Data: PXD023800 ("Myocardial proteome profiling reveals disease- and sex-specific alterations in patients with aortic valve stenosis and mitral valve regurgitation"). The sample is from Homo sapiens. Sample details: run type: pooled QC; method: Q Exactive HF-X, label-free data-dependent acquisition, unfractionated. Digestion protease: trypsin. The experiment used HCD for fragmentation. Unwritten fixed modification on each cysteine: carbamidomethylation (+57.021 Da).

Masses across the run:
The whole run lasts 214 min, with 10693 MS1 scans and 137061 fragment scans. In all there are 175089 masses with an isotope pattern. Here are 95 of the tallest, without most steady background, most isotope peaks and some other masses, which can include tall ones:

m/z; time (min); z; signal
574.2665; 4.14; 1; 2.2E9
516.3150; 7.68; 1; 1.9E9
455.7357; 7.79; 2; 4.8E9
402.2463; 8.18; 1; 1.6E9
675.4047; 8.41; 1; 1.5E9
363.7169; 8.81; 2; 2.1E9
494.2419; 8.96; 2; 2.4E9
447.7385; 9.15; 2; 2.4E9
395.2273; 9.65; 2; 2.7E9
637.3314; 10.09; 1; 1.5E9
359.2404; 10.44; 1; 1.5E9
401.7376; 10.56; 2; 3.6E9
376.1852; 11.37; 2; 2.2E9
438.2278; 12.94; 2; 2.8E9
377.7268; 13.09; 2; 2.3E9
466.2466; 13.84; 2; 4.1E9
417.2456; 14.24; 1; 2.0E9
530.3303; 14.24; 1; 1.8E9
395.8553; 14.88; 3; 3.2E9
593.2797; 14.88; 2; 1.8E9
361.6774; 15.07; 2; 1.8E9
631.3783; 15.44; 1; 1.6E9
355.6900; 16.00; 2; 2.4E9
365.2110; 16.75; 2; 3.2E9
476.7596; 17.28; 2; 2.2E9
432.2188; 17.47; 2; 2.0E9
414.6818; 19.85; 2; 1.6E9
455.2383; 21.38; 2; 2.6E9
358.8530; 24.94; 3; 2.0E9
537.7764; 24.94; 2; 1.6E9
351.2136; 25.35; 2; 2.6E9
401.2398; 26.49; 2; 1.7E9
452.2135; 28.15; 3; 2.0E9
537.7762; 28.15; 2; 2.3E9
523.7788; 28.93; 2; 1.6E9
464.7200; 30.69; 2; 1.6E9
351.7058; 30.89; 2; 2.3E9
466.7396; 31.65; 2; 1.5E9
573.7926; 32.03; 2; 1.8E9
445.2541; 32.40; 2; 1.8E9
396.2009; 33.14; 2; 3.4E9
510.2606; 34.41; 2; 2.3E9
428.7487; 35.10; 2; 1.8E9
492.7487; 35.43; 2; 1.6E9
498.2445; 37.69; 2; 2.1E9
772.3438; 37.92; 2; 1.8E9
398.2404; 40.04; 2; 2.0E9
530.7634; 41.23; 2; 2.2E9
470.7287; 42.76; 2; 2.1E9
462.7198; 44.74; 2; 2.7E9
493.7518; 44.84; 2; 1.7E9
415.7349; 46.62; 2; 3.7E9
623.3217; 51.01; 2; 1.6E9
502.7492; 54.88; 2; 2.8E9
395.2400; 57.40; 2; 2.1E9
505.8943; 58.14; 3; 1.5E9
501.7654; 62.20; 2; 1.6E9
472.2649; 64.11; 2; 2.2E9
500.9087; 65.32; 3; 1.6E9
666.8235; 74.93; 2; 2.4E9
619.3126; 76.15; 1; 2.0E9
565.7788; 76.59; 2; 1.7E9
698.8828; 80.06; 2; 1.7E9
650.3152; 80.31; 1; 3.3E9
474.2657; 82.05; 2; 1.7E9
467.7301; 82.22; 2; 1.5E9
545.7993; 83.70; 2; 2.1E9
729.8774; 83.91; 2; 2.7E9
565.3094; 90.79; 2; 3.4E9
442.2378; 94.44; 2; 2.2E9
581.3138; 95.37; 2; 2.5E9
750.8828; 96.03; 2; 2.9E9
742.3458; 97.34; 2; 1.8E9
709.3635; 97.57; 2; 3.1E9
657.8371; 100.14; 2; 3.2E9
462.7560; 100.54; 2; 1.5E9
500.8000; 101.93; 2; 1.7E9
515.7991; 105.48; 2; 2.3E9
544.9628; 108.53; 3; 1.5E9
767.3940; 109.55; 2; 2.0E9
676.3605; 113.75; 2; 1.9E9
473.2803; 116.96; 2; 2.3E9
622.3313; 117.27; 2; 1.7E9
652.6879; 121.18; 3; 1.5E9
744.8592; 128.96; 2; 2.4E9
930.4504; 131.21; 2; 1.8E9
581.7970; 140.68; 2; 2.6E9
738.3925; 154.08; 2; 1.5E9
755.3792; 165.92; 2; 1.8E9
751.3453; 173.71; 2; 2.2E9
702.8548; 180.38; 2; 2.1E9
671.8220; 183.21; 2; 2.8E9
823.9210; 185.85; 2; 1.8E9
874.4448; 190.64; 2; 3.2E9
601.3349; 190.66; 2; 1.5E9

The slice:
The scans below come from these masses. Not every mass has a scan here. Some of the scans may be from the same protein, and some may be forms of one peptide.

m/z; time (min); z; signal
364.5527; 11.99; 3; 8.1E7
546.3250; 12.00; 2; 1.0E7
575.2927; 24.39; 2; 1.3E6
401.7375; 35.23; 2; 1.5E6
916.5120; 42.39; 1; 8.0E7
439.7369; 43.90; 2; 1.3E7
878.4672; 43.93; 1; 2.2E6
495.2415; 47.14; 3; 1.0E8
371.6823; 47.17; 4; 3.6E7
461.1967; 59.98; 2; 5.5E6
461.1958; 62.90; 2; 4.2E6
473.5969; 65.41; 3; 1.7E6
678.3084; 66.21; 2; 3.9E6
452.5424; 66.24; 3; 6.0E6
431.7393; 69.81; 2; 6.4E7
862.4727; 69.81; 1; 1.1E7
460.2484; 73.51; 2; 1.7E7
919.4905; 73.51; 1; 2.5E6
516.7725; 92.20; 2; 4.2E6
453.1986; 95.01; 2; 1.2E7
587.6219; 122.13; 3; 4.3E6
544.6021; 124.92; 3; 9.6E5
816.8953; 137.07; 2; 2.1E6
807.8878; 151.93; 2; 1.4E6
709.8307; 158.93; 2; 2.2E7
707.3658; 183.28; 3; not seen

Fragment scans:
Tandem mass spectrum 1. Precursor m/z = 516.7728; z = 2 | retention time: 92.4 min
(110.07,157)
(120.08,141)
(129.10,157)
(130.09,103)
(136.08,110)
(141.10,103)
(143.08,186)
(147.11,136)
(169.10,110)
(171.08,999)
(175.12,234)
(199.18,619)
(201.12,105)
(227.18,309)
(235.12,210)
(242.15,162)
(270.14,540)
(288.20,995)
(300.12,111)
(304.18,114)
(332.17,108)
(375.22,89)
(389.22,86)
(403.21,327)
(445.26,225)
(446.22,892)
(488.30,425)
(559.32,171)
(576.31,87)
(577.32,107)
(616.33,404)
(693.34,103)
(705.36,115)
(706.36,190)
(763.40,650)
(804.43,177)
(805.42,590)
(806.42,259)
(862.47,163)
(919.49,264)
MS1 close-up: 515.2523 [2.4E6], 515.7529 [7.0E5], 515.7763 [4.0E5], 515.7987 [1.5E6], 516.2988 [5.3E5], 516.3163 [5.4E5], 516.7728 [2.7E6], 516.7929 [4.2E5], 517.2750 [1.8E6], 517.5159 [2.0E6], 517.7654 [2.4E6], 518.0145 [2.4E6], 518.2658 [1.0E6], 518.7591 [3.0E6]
Hits: unknown

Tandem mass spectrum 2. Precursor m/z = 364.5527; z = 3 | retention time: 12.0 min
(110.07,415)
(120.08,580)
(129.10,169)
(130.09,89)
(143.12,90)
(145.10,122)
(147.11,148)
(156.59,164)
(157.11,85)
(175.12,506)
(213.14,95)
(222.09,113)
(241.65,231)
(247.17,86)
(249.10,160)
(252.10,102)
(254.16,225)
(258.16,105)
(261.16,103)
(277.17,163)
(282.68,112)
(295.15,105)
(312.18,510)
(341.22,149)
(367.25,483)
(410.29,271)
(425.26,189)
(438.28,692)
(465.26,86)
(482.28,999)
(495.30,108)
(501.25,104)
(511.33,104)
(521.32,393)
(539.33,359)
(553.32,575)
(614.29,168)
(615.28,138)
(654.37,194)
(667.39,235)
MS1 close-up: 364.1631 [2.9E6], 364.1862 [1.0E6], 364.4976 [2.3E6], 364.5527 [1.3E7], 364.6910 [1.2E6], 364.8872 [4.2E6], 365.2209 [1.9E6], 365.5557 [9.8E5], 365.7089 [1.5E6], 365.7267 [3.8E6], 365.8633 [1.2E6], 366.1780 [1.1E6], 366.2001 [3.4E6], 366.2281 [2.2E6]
Hits:
  RPIATAGLHR (0.99)
Protein: NADH dehydrogenase [ubiquinone] 1 subunit C2 (NDUFC2, O95298) (or a close relative)
Matched peaks: 482.28 -> y4, 438.28 -> b4, 553.32 -> y5, 312.18 -> y2, 175.12 -> y1, 367.25 -> b3, 110.07 -> immonium H, 521.32 -> b5-H2O, 539.33 -> b5, 410.29 -> a4, 667.39 -> b7, 241.65 -> y4^2+, 254.16 -> b2, 654.37 -> y6, 425.26 -> y3, 156.59 -> y2^2+, 277.17 -> y5^2+, 295.15 -> y2-NH3, 511.33 -> a5, 261.16 -> b5-H2O^2+, 213.14 -> y3^2+, 465.26 -> y4-NH3, 157.11 -> y1-H2O

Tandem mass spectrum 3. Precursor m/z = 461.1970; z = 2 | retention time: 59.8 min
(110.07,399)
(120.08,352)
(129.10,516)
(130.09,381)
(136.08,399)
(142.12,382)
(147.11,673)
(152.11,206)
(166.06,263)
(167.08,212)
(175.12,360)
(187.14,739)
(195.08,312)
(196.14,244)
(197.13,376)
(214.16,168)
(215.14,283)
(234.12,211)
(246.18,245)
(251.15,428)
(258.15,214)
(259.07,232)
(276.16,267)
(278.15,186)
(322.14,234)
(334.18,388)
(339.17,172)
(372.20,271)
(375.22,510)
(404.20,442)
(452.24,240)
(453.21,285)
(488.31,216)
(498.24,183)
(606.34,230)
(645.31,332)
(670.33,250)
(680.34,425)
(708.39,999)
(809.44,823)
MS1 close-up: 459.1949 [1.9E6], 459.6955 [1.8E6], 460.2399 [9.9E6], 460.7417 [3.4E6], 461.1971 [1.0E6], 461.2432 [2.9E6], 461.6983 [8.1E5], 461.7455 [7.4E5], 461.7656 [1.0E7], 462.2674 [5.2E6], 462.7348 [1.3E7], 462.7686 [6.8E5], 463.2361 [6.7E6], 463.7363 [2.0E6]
Hits:
  EM[Oxidation]FGYMK (0.99)
Protein: NADH dehydrogenase [ubiquinone] 1 subunit C2 (NDUFC2, O95298) (or a close relative)
Matched peaks: 147.11 -> y1, 129.10 -> y1-H2O, 136.08 -> immonium Y, 130.09 -> y1-NH3, 120.08 -> immonium F, 645.31 -> y5, 259.07 -> b2-H2O, 278.15 -> y2, 498.24 -> y4
Probably co-isolated: LTGYIVEK (2+, m/z 461.77): 215.14 -> b2, 276.16 -> y2, 375.22 -> y3, 488.31 -> y4, 708.39 -> y6, 809.44 -> y7

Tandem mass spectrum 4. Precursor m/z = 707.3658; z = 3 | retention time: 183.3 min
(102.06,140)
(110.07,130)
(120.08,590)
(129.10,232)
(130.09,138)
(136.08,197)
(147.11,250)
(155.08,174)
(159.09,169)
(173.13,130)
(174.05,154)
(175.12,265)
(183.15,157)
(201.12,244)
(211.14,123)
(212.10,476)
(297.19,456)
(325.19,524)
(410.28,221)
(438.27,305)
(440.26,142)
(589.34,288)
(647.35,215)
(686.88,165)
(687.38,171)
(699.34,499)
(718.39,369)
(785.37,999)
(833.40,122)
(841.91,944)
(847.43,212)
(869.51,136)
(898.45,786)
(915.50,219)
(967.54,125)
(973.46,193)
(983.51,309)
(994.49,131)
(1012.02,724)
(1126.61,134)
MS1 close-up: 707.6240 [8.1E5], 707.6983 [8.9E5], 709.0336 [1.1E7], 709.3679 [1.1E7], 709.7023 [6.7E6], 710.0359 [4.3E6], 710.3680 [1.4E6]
Hits:
  PGGLLLGDVAPNFEANTTVGR plus a sodium ion in place of a proton (+21.982 Da), site not determined (0.90)
Protein: Peroxiredoxin-6 (PRDX6, P30041)
Matched peaks: 785.37 -> y15^2+, 841.91 -> y16^2+, 898.45 -> y17^2+, 1012.02 -> y20^2+, 120.08 -> immonium F, 325.19 -> b4, 212.10 -> b3, 297.19 -> a4, 718.39 -> y7, 983.51 -> y19^2+, 438.27 -> b5, 175.12 -> y1, 201.12 -> int TV, 410.28 -> a5, 915.50 -> b10, 647.35 -> y6, 847.43 -> y8, 155.08 -> b2, 102.06 -> immonium E, 994.49 -> y9, 173.13 -> int TV-CO, 833.40 -> y16-NH3^2+

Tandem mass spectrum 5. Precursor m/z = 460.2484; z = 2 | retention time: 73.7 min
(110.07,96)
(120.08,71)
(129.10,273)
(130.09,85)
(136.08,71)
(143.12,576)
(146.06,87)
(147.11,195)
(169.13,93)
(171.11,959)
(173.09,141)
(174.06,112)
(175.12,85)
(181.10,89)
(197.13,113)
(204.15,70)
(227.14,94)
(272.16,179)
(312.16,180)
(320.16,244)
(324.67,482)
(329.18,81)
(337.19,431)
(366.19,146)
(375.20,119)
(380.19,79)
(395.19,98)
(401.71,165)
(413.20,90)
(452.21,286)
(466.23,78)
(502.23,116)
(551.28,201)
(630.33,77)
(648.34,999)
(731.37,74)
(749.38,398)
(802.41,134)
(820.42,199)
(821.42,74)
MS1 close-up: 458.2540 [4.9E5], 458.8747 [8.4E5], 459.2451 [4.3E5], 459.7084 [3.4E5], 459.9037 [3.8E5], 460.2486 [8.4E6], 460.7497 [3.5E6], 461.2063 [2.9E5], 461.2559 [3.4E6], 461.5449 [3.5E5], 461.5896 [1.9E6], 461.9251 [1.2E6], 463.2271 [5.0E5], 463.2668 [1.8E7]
Hits:
  VATPVDW[Trp->Kynurenin]K (0.90)
Protein: Peroxiredoxin-6 (PRDX6, P30041)
Matched peaks: 648.34 -> y5, 171.11 -> b2, 143.12 -> a2, 324.67 -> y5^2+, 337.19 -> y2, 749.38 -> y6, 452.21 -> y3, 129.10 -> y1-H2O, 320.16 -> y2-NH3, 551.28 -> y4, 820.42 -> y7, 147.11 -> y1, 312.16 -> int PVD, 272.16 -> b3, 401.71 -> y7-H2O^2+, 366.19 -> y6-H2O^2+, 173.09 -> int AT, 802.41 -> y7-H2O, 375.20 -> y6^2+, 502.23 -> int PVDW[Trp->Kynurenin], 197.13 -> int PV, 169.13 -> int PV-CO, 413.20 -> int TPVD, 130.09 -> y1-NH3, 630.33 -> y5-H2O, 731.37 -> y6-H2O

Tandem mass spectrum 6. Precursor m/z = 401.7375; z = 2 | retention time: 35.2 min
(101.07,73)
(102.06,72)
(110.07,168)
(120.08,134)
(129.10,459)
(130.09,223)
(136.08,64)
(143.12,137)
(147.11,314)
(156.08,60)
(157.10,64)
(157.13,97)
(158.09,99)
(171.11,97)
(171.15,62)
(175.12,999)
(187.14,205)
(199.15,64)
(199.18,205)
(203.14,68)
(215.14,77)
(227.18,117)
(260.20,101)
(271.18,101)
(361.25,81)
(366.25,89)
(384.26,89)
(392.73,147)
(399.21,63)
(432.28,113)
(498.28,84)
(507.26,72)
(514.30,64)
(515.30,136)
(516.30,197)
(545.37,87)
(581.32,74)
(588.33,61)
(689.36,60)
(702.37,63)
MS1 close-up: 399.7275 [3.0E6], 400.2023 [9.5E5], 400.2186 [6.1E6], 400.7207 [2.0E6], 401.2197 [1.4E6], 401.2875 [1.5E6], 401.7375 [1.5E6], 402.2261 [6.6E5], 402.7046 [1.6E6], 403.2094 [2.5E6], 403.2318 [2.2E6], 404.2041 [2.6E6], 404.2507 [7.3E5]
Hits:
  QELATLK (0.99)
Protein: General vesicular transport factor p115 (USO1, O60763)
Matched peaks: 129.10 -> y1-H2O, 147.11 -> y1, 130.09 -> y1-NH3, 392.73 -> precursor-H2O^2+, 432.28 -> y4, 260.20 -> y2, 545.37 -> y5, 361.25 -> y3, 101.07 -> a1, 102.06 -> immonium E

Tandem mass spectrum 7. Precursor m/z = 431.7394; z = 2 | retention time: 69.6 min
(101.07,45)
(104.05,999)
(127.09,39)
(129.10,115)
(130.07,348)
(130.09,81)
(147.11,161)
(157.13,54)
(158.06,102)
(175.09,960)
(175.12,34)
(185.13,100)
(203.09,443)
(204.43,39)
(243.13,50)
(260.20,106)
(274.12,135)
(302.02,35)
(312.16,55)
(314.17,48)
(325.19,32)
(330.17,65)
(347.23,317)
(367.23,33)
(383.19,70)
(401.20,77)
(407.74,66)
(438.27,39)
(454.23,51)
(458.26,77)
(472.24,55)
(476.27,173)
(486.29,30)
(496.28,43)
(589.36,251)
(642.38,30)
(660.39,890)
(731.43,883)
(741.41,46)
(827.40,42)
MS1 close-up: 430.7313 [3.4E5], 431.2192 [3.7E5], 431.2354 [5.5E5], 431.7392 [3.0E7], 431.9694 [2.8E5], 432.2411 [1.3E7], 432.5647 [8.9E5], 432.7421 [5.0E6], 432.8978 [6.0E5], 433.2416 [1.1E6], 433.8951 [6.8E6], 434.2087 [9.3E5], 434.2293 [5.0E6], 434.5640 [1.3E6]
Hits:
  MAALESLK (0.99)
Protein: Myomesin-1 (MYOM1, P52179)
Matched peaks: 104.05 -> immonium M, 175.09 -> a2, 660.39 -> y6, 731.43 -> y7, 203.09 -> b2, 347.23 -> y3, 589.36 -> y5, 476.27 -> y4, 147.11 -> y1, 274.12 -> b3, 129.10 -> y1-H2O, 260.20 -> y2, 185.13 -> int AL, 130.09 -> y1-NH3, 401.20 -> int ALES, 458.26 -> y4-H2O, 330.17 -> int LES, 312.16 -> int LES-H2O, 157.13 -> int AL-CO, 243.13 -> int LE, 314.17 -> int ALE, 642.38 -> y6-H2O

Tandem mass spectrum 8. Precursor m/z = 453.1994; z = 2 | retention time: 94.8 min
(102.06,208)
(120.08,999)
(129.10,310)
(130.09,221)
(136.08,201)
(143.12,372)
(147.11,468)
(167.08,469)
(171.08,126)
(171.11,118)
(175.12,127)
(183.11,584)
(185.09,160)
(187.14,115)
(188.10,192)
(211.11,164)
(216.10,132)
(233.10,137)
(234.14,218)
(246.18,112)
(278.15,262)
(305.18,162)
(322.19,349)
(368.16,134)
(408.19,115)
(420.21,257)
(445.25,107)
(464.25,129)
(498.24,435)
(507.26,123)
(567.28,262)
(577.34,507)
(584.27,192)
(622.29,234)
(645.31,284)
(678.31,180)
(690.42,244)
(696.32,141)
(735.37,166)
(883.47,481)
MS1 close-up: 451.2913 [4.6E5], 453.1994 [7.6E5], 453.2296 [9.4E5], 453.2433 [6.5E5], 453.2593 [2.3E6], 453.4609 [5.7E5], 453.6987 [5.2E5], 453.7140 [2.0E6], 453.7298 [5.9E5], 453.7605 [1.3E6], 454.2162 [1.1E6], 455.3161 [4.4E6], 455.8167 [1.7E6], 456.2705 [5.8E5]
Against scan 3, this peptide measures about 16.00 Da lighter. Shared peaks include scan 3's y1, y2, y4 and y5.
Hits:
  EMFGYMK (0.95)
Protein: NADH dehydrogenase [ubiquinone] 1 subunit C2 (NDUFC2, O95298) (or a close relative)
Matched peaks: 120.08 -> immonium F, 147.11 -> y1, 498.24 -> y4, 129.10 -> y1-H2O, 645.31 -> y5, 278.15 -> y2, 130.09 -> y1-NH3, 102.06 -> a1, 136.08 -> immonium Y, 233.10 -> a2, 368.16 -> int FGY

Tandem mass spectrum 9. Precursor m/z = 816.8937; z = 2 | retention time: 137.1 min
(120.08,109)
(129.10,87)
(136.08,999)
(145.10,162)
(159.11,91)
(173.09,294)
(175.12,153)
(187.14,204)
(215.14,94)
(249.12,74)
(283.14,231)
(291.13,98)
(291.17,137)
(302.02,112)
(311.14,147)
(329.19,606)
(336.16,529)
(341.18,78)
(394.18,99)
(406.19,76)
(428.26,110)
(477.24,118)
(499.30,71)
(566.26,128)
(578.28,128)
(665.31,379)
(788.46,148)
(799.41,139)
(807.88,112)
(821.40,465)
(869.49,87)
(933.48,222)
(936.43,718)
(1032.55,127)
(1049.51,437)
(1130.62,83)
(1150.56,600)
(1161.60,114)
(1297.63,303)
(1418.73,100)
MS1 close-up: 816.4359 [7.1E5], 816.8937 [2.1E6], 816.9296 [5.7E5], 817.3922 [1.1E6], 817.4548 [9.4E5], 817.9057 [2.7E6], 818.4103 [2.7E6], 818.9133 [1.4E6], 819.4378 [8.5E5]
Hits:
  TAYFTIN[Deamidated]GVSTADSGK (0.99)
Protein: Myomesin-1 (MYOM1, P52179)
Matched peaks: 136.08 -> immonium Y, 936.43 -> y10, 1150.56 -> y12, 336.16 -> b3, 821.40 -> y9, 1049.51 -> y11, 665.31 -> y7, 1297.63 -> y13, 173.09 -> b2, 283.14 -> int YF-CO, 187.14 -> int TI-CO, 145.10 -> a2, 311.14 -> int YF, 291.17 -> y3, 578.28 -> y6, 566.26 -> b5-H2O, 477.24 -> y5, 807.88 -> precursor-H2O^2+, 120.08 -> immonium F, 215.14 -> int TI, 129.10 -> y1-H2O, 406.19 -> y4, 249.12 -> int FT

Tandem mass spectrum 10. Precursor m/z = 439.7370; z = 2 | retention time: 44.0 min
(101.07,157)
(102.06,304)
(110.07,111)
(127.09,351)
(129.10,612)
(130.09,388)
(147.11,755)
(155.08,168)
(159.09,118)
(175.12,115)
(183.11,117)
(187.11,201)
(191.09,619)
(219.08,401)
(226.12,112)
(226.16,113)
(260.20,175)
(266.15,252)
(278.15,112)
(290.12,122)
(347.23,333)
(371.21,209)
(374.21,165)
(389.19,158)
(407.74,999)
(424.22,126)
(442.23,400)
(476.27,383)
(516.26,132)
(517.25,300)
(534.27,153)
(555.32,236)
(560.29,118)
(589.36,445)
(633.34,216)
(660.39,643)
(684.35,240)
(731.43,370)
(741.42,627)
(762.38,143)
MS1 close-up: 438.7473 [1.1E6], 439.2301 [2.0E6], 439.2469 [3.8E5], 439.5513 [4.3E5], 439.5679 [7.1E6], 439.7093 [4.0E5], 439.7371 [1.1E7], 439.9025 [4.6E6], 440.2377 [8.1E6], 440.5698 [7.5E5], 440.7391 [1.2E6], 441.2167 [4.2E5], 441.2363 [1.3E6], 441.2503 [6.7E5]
Compared with scan 7, this peptide measures about 16.00 Da heavier. Recurring here: scan 7's y1, y2, y3, y4, y5, y6 and y7. Moved by the same mass: that scan's b2 to 219.08, b3 to 290.12.
Hits:
  M[Oxidation]AALESLK (0.99)
Protein: Myomesin-1 (MYOM1, P52179)
Matched peaks: 407.74 -> precursor-CH4SO^2+, 147.11 -> y1, 660.39 -> y6, 191.09 -> a2, 129.10 -> y1-H2O, 589.36 -> y5, 219.08 -> b2, 130.09 -> y1-NH3, 476.27 -> y4, 731.43 -> y7, 347.23 -> y3, 102.06 -> immonium E, 260.20 -> y2, 155.08 -> b2-CH4SO, 290.12 -> b3, 226.12 -> b3-CH4SO
Probably co-isolated: KPDTIEVQQMK (3+, m/z 439.57): 226.16 -> b2, 278.15 -> y2, 442.23 -> b4, 534.27 -> y4, 555.32 -> b5, 633.34 -> y5, 684.35 -> b6, 762.38 -> y6

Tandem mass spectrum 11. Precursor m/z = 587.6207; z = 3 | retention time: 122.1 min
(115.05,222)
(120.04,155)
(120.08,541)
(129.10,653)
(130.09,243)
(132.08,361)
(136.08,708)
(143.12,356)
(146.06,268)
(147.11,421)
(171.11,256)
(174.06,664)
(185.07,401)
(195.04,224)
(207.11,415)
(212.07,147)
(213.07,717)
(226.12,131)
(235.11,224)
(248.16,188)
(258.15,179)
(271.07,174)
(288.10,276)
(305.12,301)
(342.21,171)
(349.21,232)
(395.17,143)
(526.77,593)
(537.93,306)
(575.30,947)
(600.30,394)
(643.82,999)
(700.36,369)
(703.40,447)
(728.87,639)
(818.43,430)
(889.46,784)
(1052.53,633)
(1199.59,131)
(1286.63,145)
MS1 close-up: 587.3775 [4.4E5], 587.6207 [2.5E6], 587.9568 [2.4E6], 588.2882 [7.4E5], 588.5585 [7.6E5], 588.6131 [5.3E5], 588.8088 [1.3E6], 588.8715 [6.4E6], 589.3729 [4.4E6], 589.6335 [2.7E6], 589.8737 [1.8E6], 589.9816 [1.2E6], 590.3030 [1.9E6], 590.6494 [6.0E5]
Hits:
  NW[Trp->Kynurenin]GLSFYADKPETTK (0.90)
Protein: Alpha-1-acid glycoprotein 2 (ORM2, P19652)
Matched peaks: 643.82 -> y11^2+, 575.30 -> y5, 889.46 -> y8, 136.08 -> immonium Y, 129.10 -> y1-H2O, 728.87 -> y13^2+, 1052.53 -> y9, 526.77 -> y9^2+, 120.08 -> immonium F, 703.40 -> y6, 818.43 -> y7, 147.11 -> y1, 207.11 -> int SF-CO, 600.30 -> y10^2+, 700.36 -> y12^2+, 143.12 -> int GL-CO, 305.12 -> b2, 288.10 -> b2-NH3, 171.11 -> int GL, 130.09 -> y1-NH3, 349.21 -> y3, 235.11 -> int SF, 248.16 -> y2, 258.15 -> int GLS, 1286.63 -> y11, 1199.59 -> y10

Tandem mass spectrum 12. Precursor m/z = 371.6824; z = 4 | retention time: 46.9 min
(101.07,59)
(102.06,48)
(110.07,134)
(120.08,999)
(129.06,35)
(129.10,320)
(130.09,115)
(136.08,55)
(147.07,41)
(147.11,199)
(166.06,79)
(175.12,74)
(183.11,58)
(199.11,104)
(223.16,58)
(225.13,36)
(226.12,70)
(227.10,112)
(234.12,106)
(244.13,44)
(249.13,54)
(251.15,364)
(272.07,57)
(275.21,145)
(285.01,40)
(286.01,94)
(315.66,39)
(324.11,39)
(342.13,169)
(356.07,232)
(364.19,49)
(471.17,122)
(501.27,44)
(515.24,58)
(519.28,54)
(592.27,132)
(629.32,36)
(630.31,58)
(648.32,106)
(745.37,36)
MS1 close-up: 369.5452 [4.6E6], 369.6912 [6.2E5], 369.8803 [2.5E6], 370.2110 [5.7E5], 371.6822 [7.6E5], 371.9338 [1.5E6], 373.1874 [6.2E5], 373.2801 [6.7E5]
Hits:
  LHPEDFPEEDKK (0.99)
Protein: NADH dehydrogenase [ubiquinone] 1 subunit C2 (NDUFC2, O95298)
Matched peaks: 120.08 -> immonium F, 251.15 -> b2, 129.10 -> y1-H2O, 147.11 -> y1, 342.13 -> int PED, 275.21 -> y2, 110.07 -> immonium H, 592.27 -> b5, 471.17 -> int PEED, 130.09 -> y1-NH3, 227.10 -> int PE, 648.32 -> y5, 199.11 -> int PE-CO, 630.31 -> y5-H2O, 223.16 -> a2, 249.13 -> y6^3+, 519.28 -> y4, 364.19 -> y6-H2O^2+, 102.06 -> immonium E, 244.13 -> int DK, 501.27 -> y4-H2O, 315.66 -> y5-H2O^2+, 745.37 -> y6

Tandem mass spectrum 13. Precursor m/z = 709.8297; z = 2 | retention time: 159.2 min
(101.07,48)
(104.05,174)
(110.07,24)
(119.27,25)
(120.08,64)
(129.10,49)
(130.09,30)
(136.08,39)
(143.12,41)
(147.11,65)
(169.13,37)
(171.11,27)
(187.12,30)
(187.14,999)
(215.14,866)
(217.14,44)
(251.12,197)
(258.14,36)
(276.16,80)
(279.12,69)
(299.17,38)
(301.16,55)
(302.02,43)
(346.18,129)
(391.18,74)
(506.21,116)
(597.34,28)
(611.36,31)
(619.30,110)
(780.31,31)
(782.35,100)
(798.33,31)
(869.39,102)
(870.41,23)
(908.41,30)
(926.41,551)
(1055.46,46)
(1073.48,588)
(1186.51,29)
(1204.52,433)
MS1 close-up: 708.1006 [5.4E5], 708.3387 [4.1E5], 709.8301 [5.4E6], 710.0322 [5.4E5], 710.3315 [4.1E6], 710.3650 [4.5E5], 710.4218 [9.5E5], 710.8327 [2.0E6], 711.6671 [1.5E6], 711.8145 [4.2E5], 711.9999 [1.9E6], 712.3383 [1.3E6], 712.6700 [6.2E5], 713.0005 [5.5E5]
Hits:
  TLMFGSYLDDEK (0.99)
Protein: Alpha-1-acid glycoprotein 2 (ORM2, P19652)
Matched peaks: 187.14 -> a2, 215.14 -> b2, 1073.48 -> y9, 926.41 -> y8, 1204.52 -> y10, 251.12 -> int MF-CO, 104.05 -> immonium M, 346.18 -> b3, 506.21 -> y4, 619.30 -> y5, 869.39 -> y7, 782.35 -> y6, 276.16 -> y2, 391.18 -> y3, 279.12 -> int MF, 147.11 -> y1, 120.08 -> immonium F, 129.10 -> y1-H2O, 1055.46 -> y9-H2O, 136.08 -> immonium Y, 258.14 -> y2-H2O, 130.09 -> y1-NH3, 908.41 -> y8-H2O, 1186.51 -> y10-H2O

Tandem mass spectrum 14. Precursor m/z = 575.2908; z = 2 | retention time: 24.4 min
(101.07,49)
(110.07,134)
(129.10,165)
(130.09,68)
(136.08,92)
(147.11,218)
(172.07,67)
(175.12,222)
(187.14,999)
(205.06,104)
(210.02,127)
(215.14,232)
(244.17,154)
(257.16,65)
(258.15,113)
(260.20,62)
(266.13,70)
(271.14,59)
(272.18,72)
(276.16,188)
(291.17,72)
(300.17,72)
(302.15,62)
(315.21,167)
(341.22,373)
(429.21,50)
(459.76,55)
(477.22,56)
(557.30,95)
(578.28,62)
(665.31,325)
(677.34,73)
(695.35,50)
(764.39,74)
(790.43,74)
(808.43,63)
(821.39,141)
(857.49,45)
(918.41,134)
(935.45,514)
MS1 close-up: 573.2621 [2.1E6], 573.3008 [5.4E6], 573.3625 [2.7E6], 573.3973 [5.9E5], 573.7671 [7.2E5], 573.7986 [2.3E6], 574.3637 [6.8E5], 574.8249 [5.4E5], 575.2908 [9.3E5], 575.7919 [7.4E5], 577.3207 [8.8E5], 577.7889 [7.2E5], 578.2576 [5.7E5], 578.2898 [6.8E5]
Relative to scan 9, the neutral mass is about 483.21 Da lighter. Shared peaks include scan 9's y3, y5, y6, y7 and y9.
Hits:
  TINGVSTADSGK (0.99)
Protein: Myomesin-1 (MYOM1, P52179)
Matched peaks: 187.14 -> a2, 935.45 -> y10, 665.31 -> y7, 215.14 -> b2, 147.11 -> y1, 129.10 -> y1-H2O, 821.39 -> y9, 918.41 -> y10-NH3, 764.39 -> y8, 291.17 -> y3, 130.09 -> y1-NH3, 172.07 -> int NG, 578.28 -> y6, 271.14 -> int NGV, 477.22 -> y5

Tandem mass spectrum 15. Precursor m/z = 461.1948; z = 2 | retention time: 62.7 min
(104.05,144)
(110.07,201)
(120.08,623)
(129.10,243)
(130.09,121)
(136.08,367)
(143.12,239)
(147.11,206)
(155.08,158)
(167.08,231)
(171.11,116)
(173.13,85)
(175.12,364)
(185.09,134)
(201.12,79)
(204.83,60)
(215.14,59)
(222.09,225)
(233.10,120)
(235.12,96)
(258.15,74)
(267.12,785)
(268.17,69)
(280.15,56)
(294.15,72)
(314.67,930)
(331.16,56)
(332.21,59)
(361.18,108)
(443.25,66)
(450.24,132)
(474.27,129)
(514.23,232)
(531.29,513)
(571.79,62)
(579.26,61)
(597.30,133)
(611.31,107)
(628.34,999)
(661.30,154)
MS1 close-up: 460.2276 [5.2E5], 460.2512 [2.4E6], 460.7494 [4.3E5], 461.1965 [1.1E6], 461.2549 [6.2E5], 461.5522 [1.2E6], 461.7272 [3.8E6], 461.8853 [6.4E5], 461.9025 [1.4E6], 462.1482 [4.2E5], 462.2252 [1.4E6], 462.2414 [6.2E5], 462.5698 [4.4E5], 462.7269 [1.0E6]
Relative to scan 8, this peptide measures about 15.99 Da heavier. Shared peaks include scan 8's y1. Shifted by that mass: that scan's y2 to 294.15, y4 to 514.23, y5 to 661.30.
Hits:
  EMFGYM[Oxidation]K (0.98)
Protein: NADH dehydrogenase [ubiquinone] 1 subunit C2 (NDUFC2, O95298) (or a close relative)
Matched peaks: 120.08 -> immonium F, 136.08 -> immonium Y, 129.10 -> y1-H2O, 514.23 -> y4, 147.11 -> y1, 661.30 -> y5, 104.05 -> immonium M, 597.30 -> y5-CH4SO, 450.24 -> y4-CH4SO, 130.09 -> y1-NH3, 233.10 -> a2, 294.15 -> y2, 331.16 -> y5^2+

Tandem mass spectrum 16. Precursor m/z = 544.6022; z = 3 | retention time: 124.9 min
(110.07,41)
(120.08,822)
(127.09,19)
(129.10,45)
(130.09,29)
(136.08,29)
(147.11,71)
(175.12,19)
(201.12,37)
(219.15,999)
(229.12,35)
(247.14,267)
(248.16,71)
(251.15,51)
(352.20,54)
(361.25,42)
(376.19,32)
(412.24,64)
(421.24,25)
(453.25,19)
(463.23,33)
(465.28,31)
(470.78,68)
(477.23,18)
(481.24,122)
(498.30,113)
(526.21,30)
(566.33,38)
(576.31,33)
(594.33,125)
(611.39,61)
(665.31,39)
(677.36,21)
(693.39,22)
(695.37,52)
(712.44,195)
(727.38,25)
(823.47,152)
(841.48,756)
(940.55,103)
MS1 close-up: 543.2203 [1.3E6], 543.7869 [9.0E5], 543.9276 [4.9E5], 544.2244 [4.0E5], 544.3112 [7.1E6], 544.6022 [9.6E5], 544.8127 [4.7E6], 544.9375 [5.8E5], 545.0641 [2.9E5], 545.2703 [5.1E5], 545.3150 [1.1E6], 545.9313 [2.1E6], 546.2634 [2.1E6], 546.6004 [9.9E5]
Against scan 14, the neutral mass is about 482.22 Da heavier. The peaks in common include scan 14's y1, y5 and y7.
Hits:
  TAYFTINGVSTADSGK (0.60)
Protein: Myomesin-1 (MYOM1, P52179), if the peptide is right
Matched peaks: 120.08 -> immonium F, 147.11 -> y1, 129.10 -> y1-H2O, 665.31 -> y7, 136.08 -> immonium Y, 130.09 -> y1-NH3, 477.23 -> y5

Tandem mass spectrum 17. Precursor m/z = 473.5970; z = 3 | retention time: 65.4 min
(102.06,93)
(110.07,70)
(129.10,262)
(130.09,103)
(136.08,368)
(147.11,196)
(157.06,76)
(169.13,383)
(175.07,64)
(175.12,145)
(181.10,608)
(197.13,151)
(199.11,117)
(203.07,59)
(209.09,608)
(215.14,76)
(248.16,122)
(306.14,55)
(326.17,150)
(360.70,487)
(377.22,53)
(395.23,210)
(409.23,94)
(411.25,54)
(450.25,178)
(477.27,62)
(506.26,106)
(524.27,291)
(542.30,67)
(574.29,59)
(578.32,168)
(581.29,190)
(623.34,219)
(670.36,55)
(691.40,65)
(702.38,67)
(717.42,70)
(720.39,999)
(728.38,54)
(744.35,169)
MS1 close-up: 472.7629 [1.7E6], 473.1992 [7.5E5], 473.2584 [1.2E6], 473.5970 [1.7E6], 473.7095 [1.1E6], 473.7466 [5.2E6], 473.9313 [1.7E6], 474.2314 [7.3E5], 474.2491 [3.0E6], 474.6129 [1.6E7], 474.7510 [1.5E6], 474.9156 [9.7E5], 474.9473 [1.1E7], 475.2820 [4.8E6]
Hits:
  DKLELEITDSKK (0.90)
Protein: General vesicular transport factor p115 (USO1, O60763)
Matched peaks: 129.10 -> y1-H2O, 147.11 -> y1, 578.32 -> y5, 130.09 -> y1-NH3, 102.06 -> immonium E, 691.40 -> y6, 477.27 -> y4, 728.38 -> b6

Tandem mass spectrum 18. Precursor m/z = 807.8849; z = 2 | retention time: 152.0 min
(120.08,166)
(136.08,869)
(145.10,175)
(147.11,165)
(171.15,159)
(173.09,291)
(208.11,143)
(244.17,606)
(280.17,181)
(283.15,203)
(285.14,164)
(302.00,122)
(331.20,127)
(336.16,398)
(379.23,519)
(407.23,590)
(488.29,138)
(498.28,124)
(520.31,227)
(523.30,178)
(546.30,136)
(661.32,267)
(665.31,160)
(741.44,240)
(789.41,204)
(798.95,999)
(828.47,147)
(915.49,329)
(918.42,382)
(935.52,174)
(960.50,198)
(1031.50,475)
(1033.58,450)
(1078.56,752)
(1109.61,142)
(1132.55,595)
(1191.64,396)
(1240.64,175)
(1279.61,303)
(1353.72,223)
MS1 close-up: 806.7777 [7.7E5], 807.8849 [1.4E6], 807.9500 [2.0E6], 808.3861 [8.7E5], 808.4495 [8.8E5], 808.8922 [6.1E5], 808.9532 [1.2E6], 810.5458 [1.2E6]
Hits:
  TAYFTIN[Ammonia-loss]GVSTADSGK (0.40)
Protein: Myomesin-1 (MYOM1, P52179), if the peptide is right
Matched peaks: 136.08 -> immonium Y, 1132.55 -> y12, 1031.50 -> y11, 336.16 -> b3, 918.42 -> y10, 1279.61 -> y13, 173.09 -> b2, 145.10 -> a2, 120.08 -> immonium F, 147.11 -> y1, 665.31 -> y7

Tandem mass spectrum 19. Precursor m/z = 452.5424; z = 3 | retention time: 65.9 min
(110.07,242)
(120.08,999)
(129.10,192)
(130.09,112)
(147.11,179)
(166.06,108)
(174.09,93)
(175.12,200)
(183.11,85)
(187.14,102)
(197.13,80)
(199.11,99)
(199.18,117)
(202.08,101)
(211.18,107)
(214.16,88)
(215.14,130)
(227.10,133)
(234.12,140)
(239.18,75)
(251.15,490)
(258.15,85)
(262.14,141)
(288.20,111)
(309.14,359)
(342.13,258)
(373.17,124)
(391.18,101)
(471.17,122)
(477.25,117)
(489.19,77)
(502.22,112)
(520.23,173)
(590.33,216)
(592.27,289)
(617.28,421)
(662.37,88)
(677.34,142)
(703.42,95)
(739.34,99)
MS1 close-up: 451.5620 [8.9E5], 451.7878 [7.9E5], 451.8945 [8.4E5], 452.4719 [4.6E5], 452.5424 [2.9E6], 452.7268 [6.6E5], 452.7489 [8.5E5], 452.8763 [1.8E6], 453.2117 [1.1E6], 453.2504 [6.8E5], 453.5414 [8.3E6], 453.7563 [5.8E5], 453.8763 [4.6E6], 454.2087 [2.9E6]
Compared with scan 12, this peptide measures about 128.10 Da lighter. Recurring here: scan 12's b2, b5 and y1. Moved by the same mass: scan 12's y4 to 391.18 (y3 here), y5 to 520.23 (y4 here), y6 to 617.28 (y5 here).
Hits:
  LHPEDFPEEDK (0.99)
Protein: NADH dehydrogenase [ubiquinone] 1 subunit C2 (NDUFC2, O95298)
Matched peaks: 120.08 -> immonium F, 251.15 -> b2, 617.28 -> y5, 309.14 -> y5^2+, 592.27 -> b5, 342.13 -> int PED, 110.07 -> immonium H, 129.10 -> y1-H2O, 147.11 -> y1, 520.23 -> y4, 262.14 -> y2, 227.10 -> int PE, 373.17 -> y3-H2O, 471.17 -> int PEED, 477.25 -> b4, 502.22 -> y4-H2O, 130.09 -> y1-NH3, 391.18 -> y3, 199.11 -> int PE-CO, 739.34 -> b6

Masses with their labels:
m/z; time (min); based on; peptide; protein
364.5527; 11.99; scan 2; RPIATAGLHR; NDUFC2 (or a close relative)
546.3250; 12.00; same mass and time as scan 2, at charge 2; RPIATAGLHR; NDUFC2 (or a close relative)
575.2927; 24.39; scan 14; TINGVSTADSGK; MYOM1
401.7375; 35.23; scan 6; QELATLK; USO1
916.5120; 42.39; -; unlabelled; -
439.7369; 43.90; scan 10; M[Oxidation]AALESLK; MYOM1
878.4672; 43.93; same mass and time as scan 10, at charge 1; M[Oxidation]AALESLK; MYOM1
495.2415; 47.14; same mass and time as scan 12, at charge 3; LHPEDFPEEDKK; NDUFC2
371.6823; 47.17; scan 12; LHPEDFPEEDKK; NDUFC2
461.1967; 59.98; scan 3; EM[Oxidation]FGYMK; NDUFC2 (or a close relative)
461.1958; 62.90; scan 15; EMFGYM[Oxidation]K; NDUFC2 (or a close relative)
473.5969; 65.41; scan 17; DKLELEITDSKK; USO1
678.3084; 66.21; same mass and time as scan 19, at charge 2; LHPEDFPEEDK; NDUFC2
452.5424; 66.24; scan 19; LHPEDFPEEDK; NDUFC2
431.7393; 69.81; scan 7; MAALESLK; MYOM1
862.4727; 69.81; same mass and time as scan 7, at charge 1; MAALESLK; MYOM1
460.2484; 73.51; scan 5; VATPVDW[Trp->Kynurenin]K; PRDX6
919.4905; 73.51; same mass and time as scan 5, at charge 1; VATPVDW[Trp->Kynurenin]K; PRDX6
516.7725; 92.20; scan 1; unlabelled; -
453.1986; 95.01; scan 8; EMFGYMK; NDUFC2 (or a close relative)
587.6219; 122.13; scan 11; NW[Trp->Kynurenin]GLSFYADKPETTK; ORM2
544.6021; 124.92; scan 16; TAYFTINGVSTADSGK (uncertain); MYOM1, if the peptide is right
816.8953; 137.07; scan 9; TAYFTIN[Deamidated]GVSTADSGK; MYOM1
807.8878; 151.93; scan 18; TAYFTIN[Ammonia-loss]GVSTADSGK (only a guess); MYOM1, if the peptide is right
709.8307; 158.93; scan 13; TLMFGSYLDDEK; ORM2
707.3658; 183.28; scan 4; PGGLLLGDVAPNFEANTTVGR + a sodium ion in place of a proton (+21.982 Da) (site open); PRDX6

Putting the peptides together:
- Scans 2, 3, 8, 12, 15 and 19: 4 peptides of NADH dehydrogenase [ubiquinone] 1 subunit C2 (NDUFC2, O95298). These scans cover residues 50-59 and 88-106 of its 119 residues. 2 of the peptides could also come from a close relative.
- Scans 4 and 5: 2 peptides of Peroxiredoxin-6 (PRDX6, P30041). These scans cover residues 2-22 and 175-182 of its 224 residues.
- Scans 6 and 17: 2 peptides of General vesicular transport factor p115 (USO1, O60763). These scans cover residues 792-798 and 893-904 of its 962 residues.
- Scans 7, 9, 10 and 14: 3 peptides of Myomesin-1 (MYOM1, P52179). These scans cover residues 1628-1643 and 1672-1679 of its 1685 residues. Scans 16 and 18 may belong here too.
- Scans 11 and 13: 2 peptides of Alpha-1-acid glycoprotein 2 (ORM2, P19652). These scans cover residues 127-153 of its 201 residues.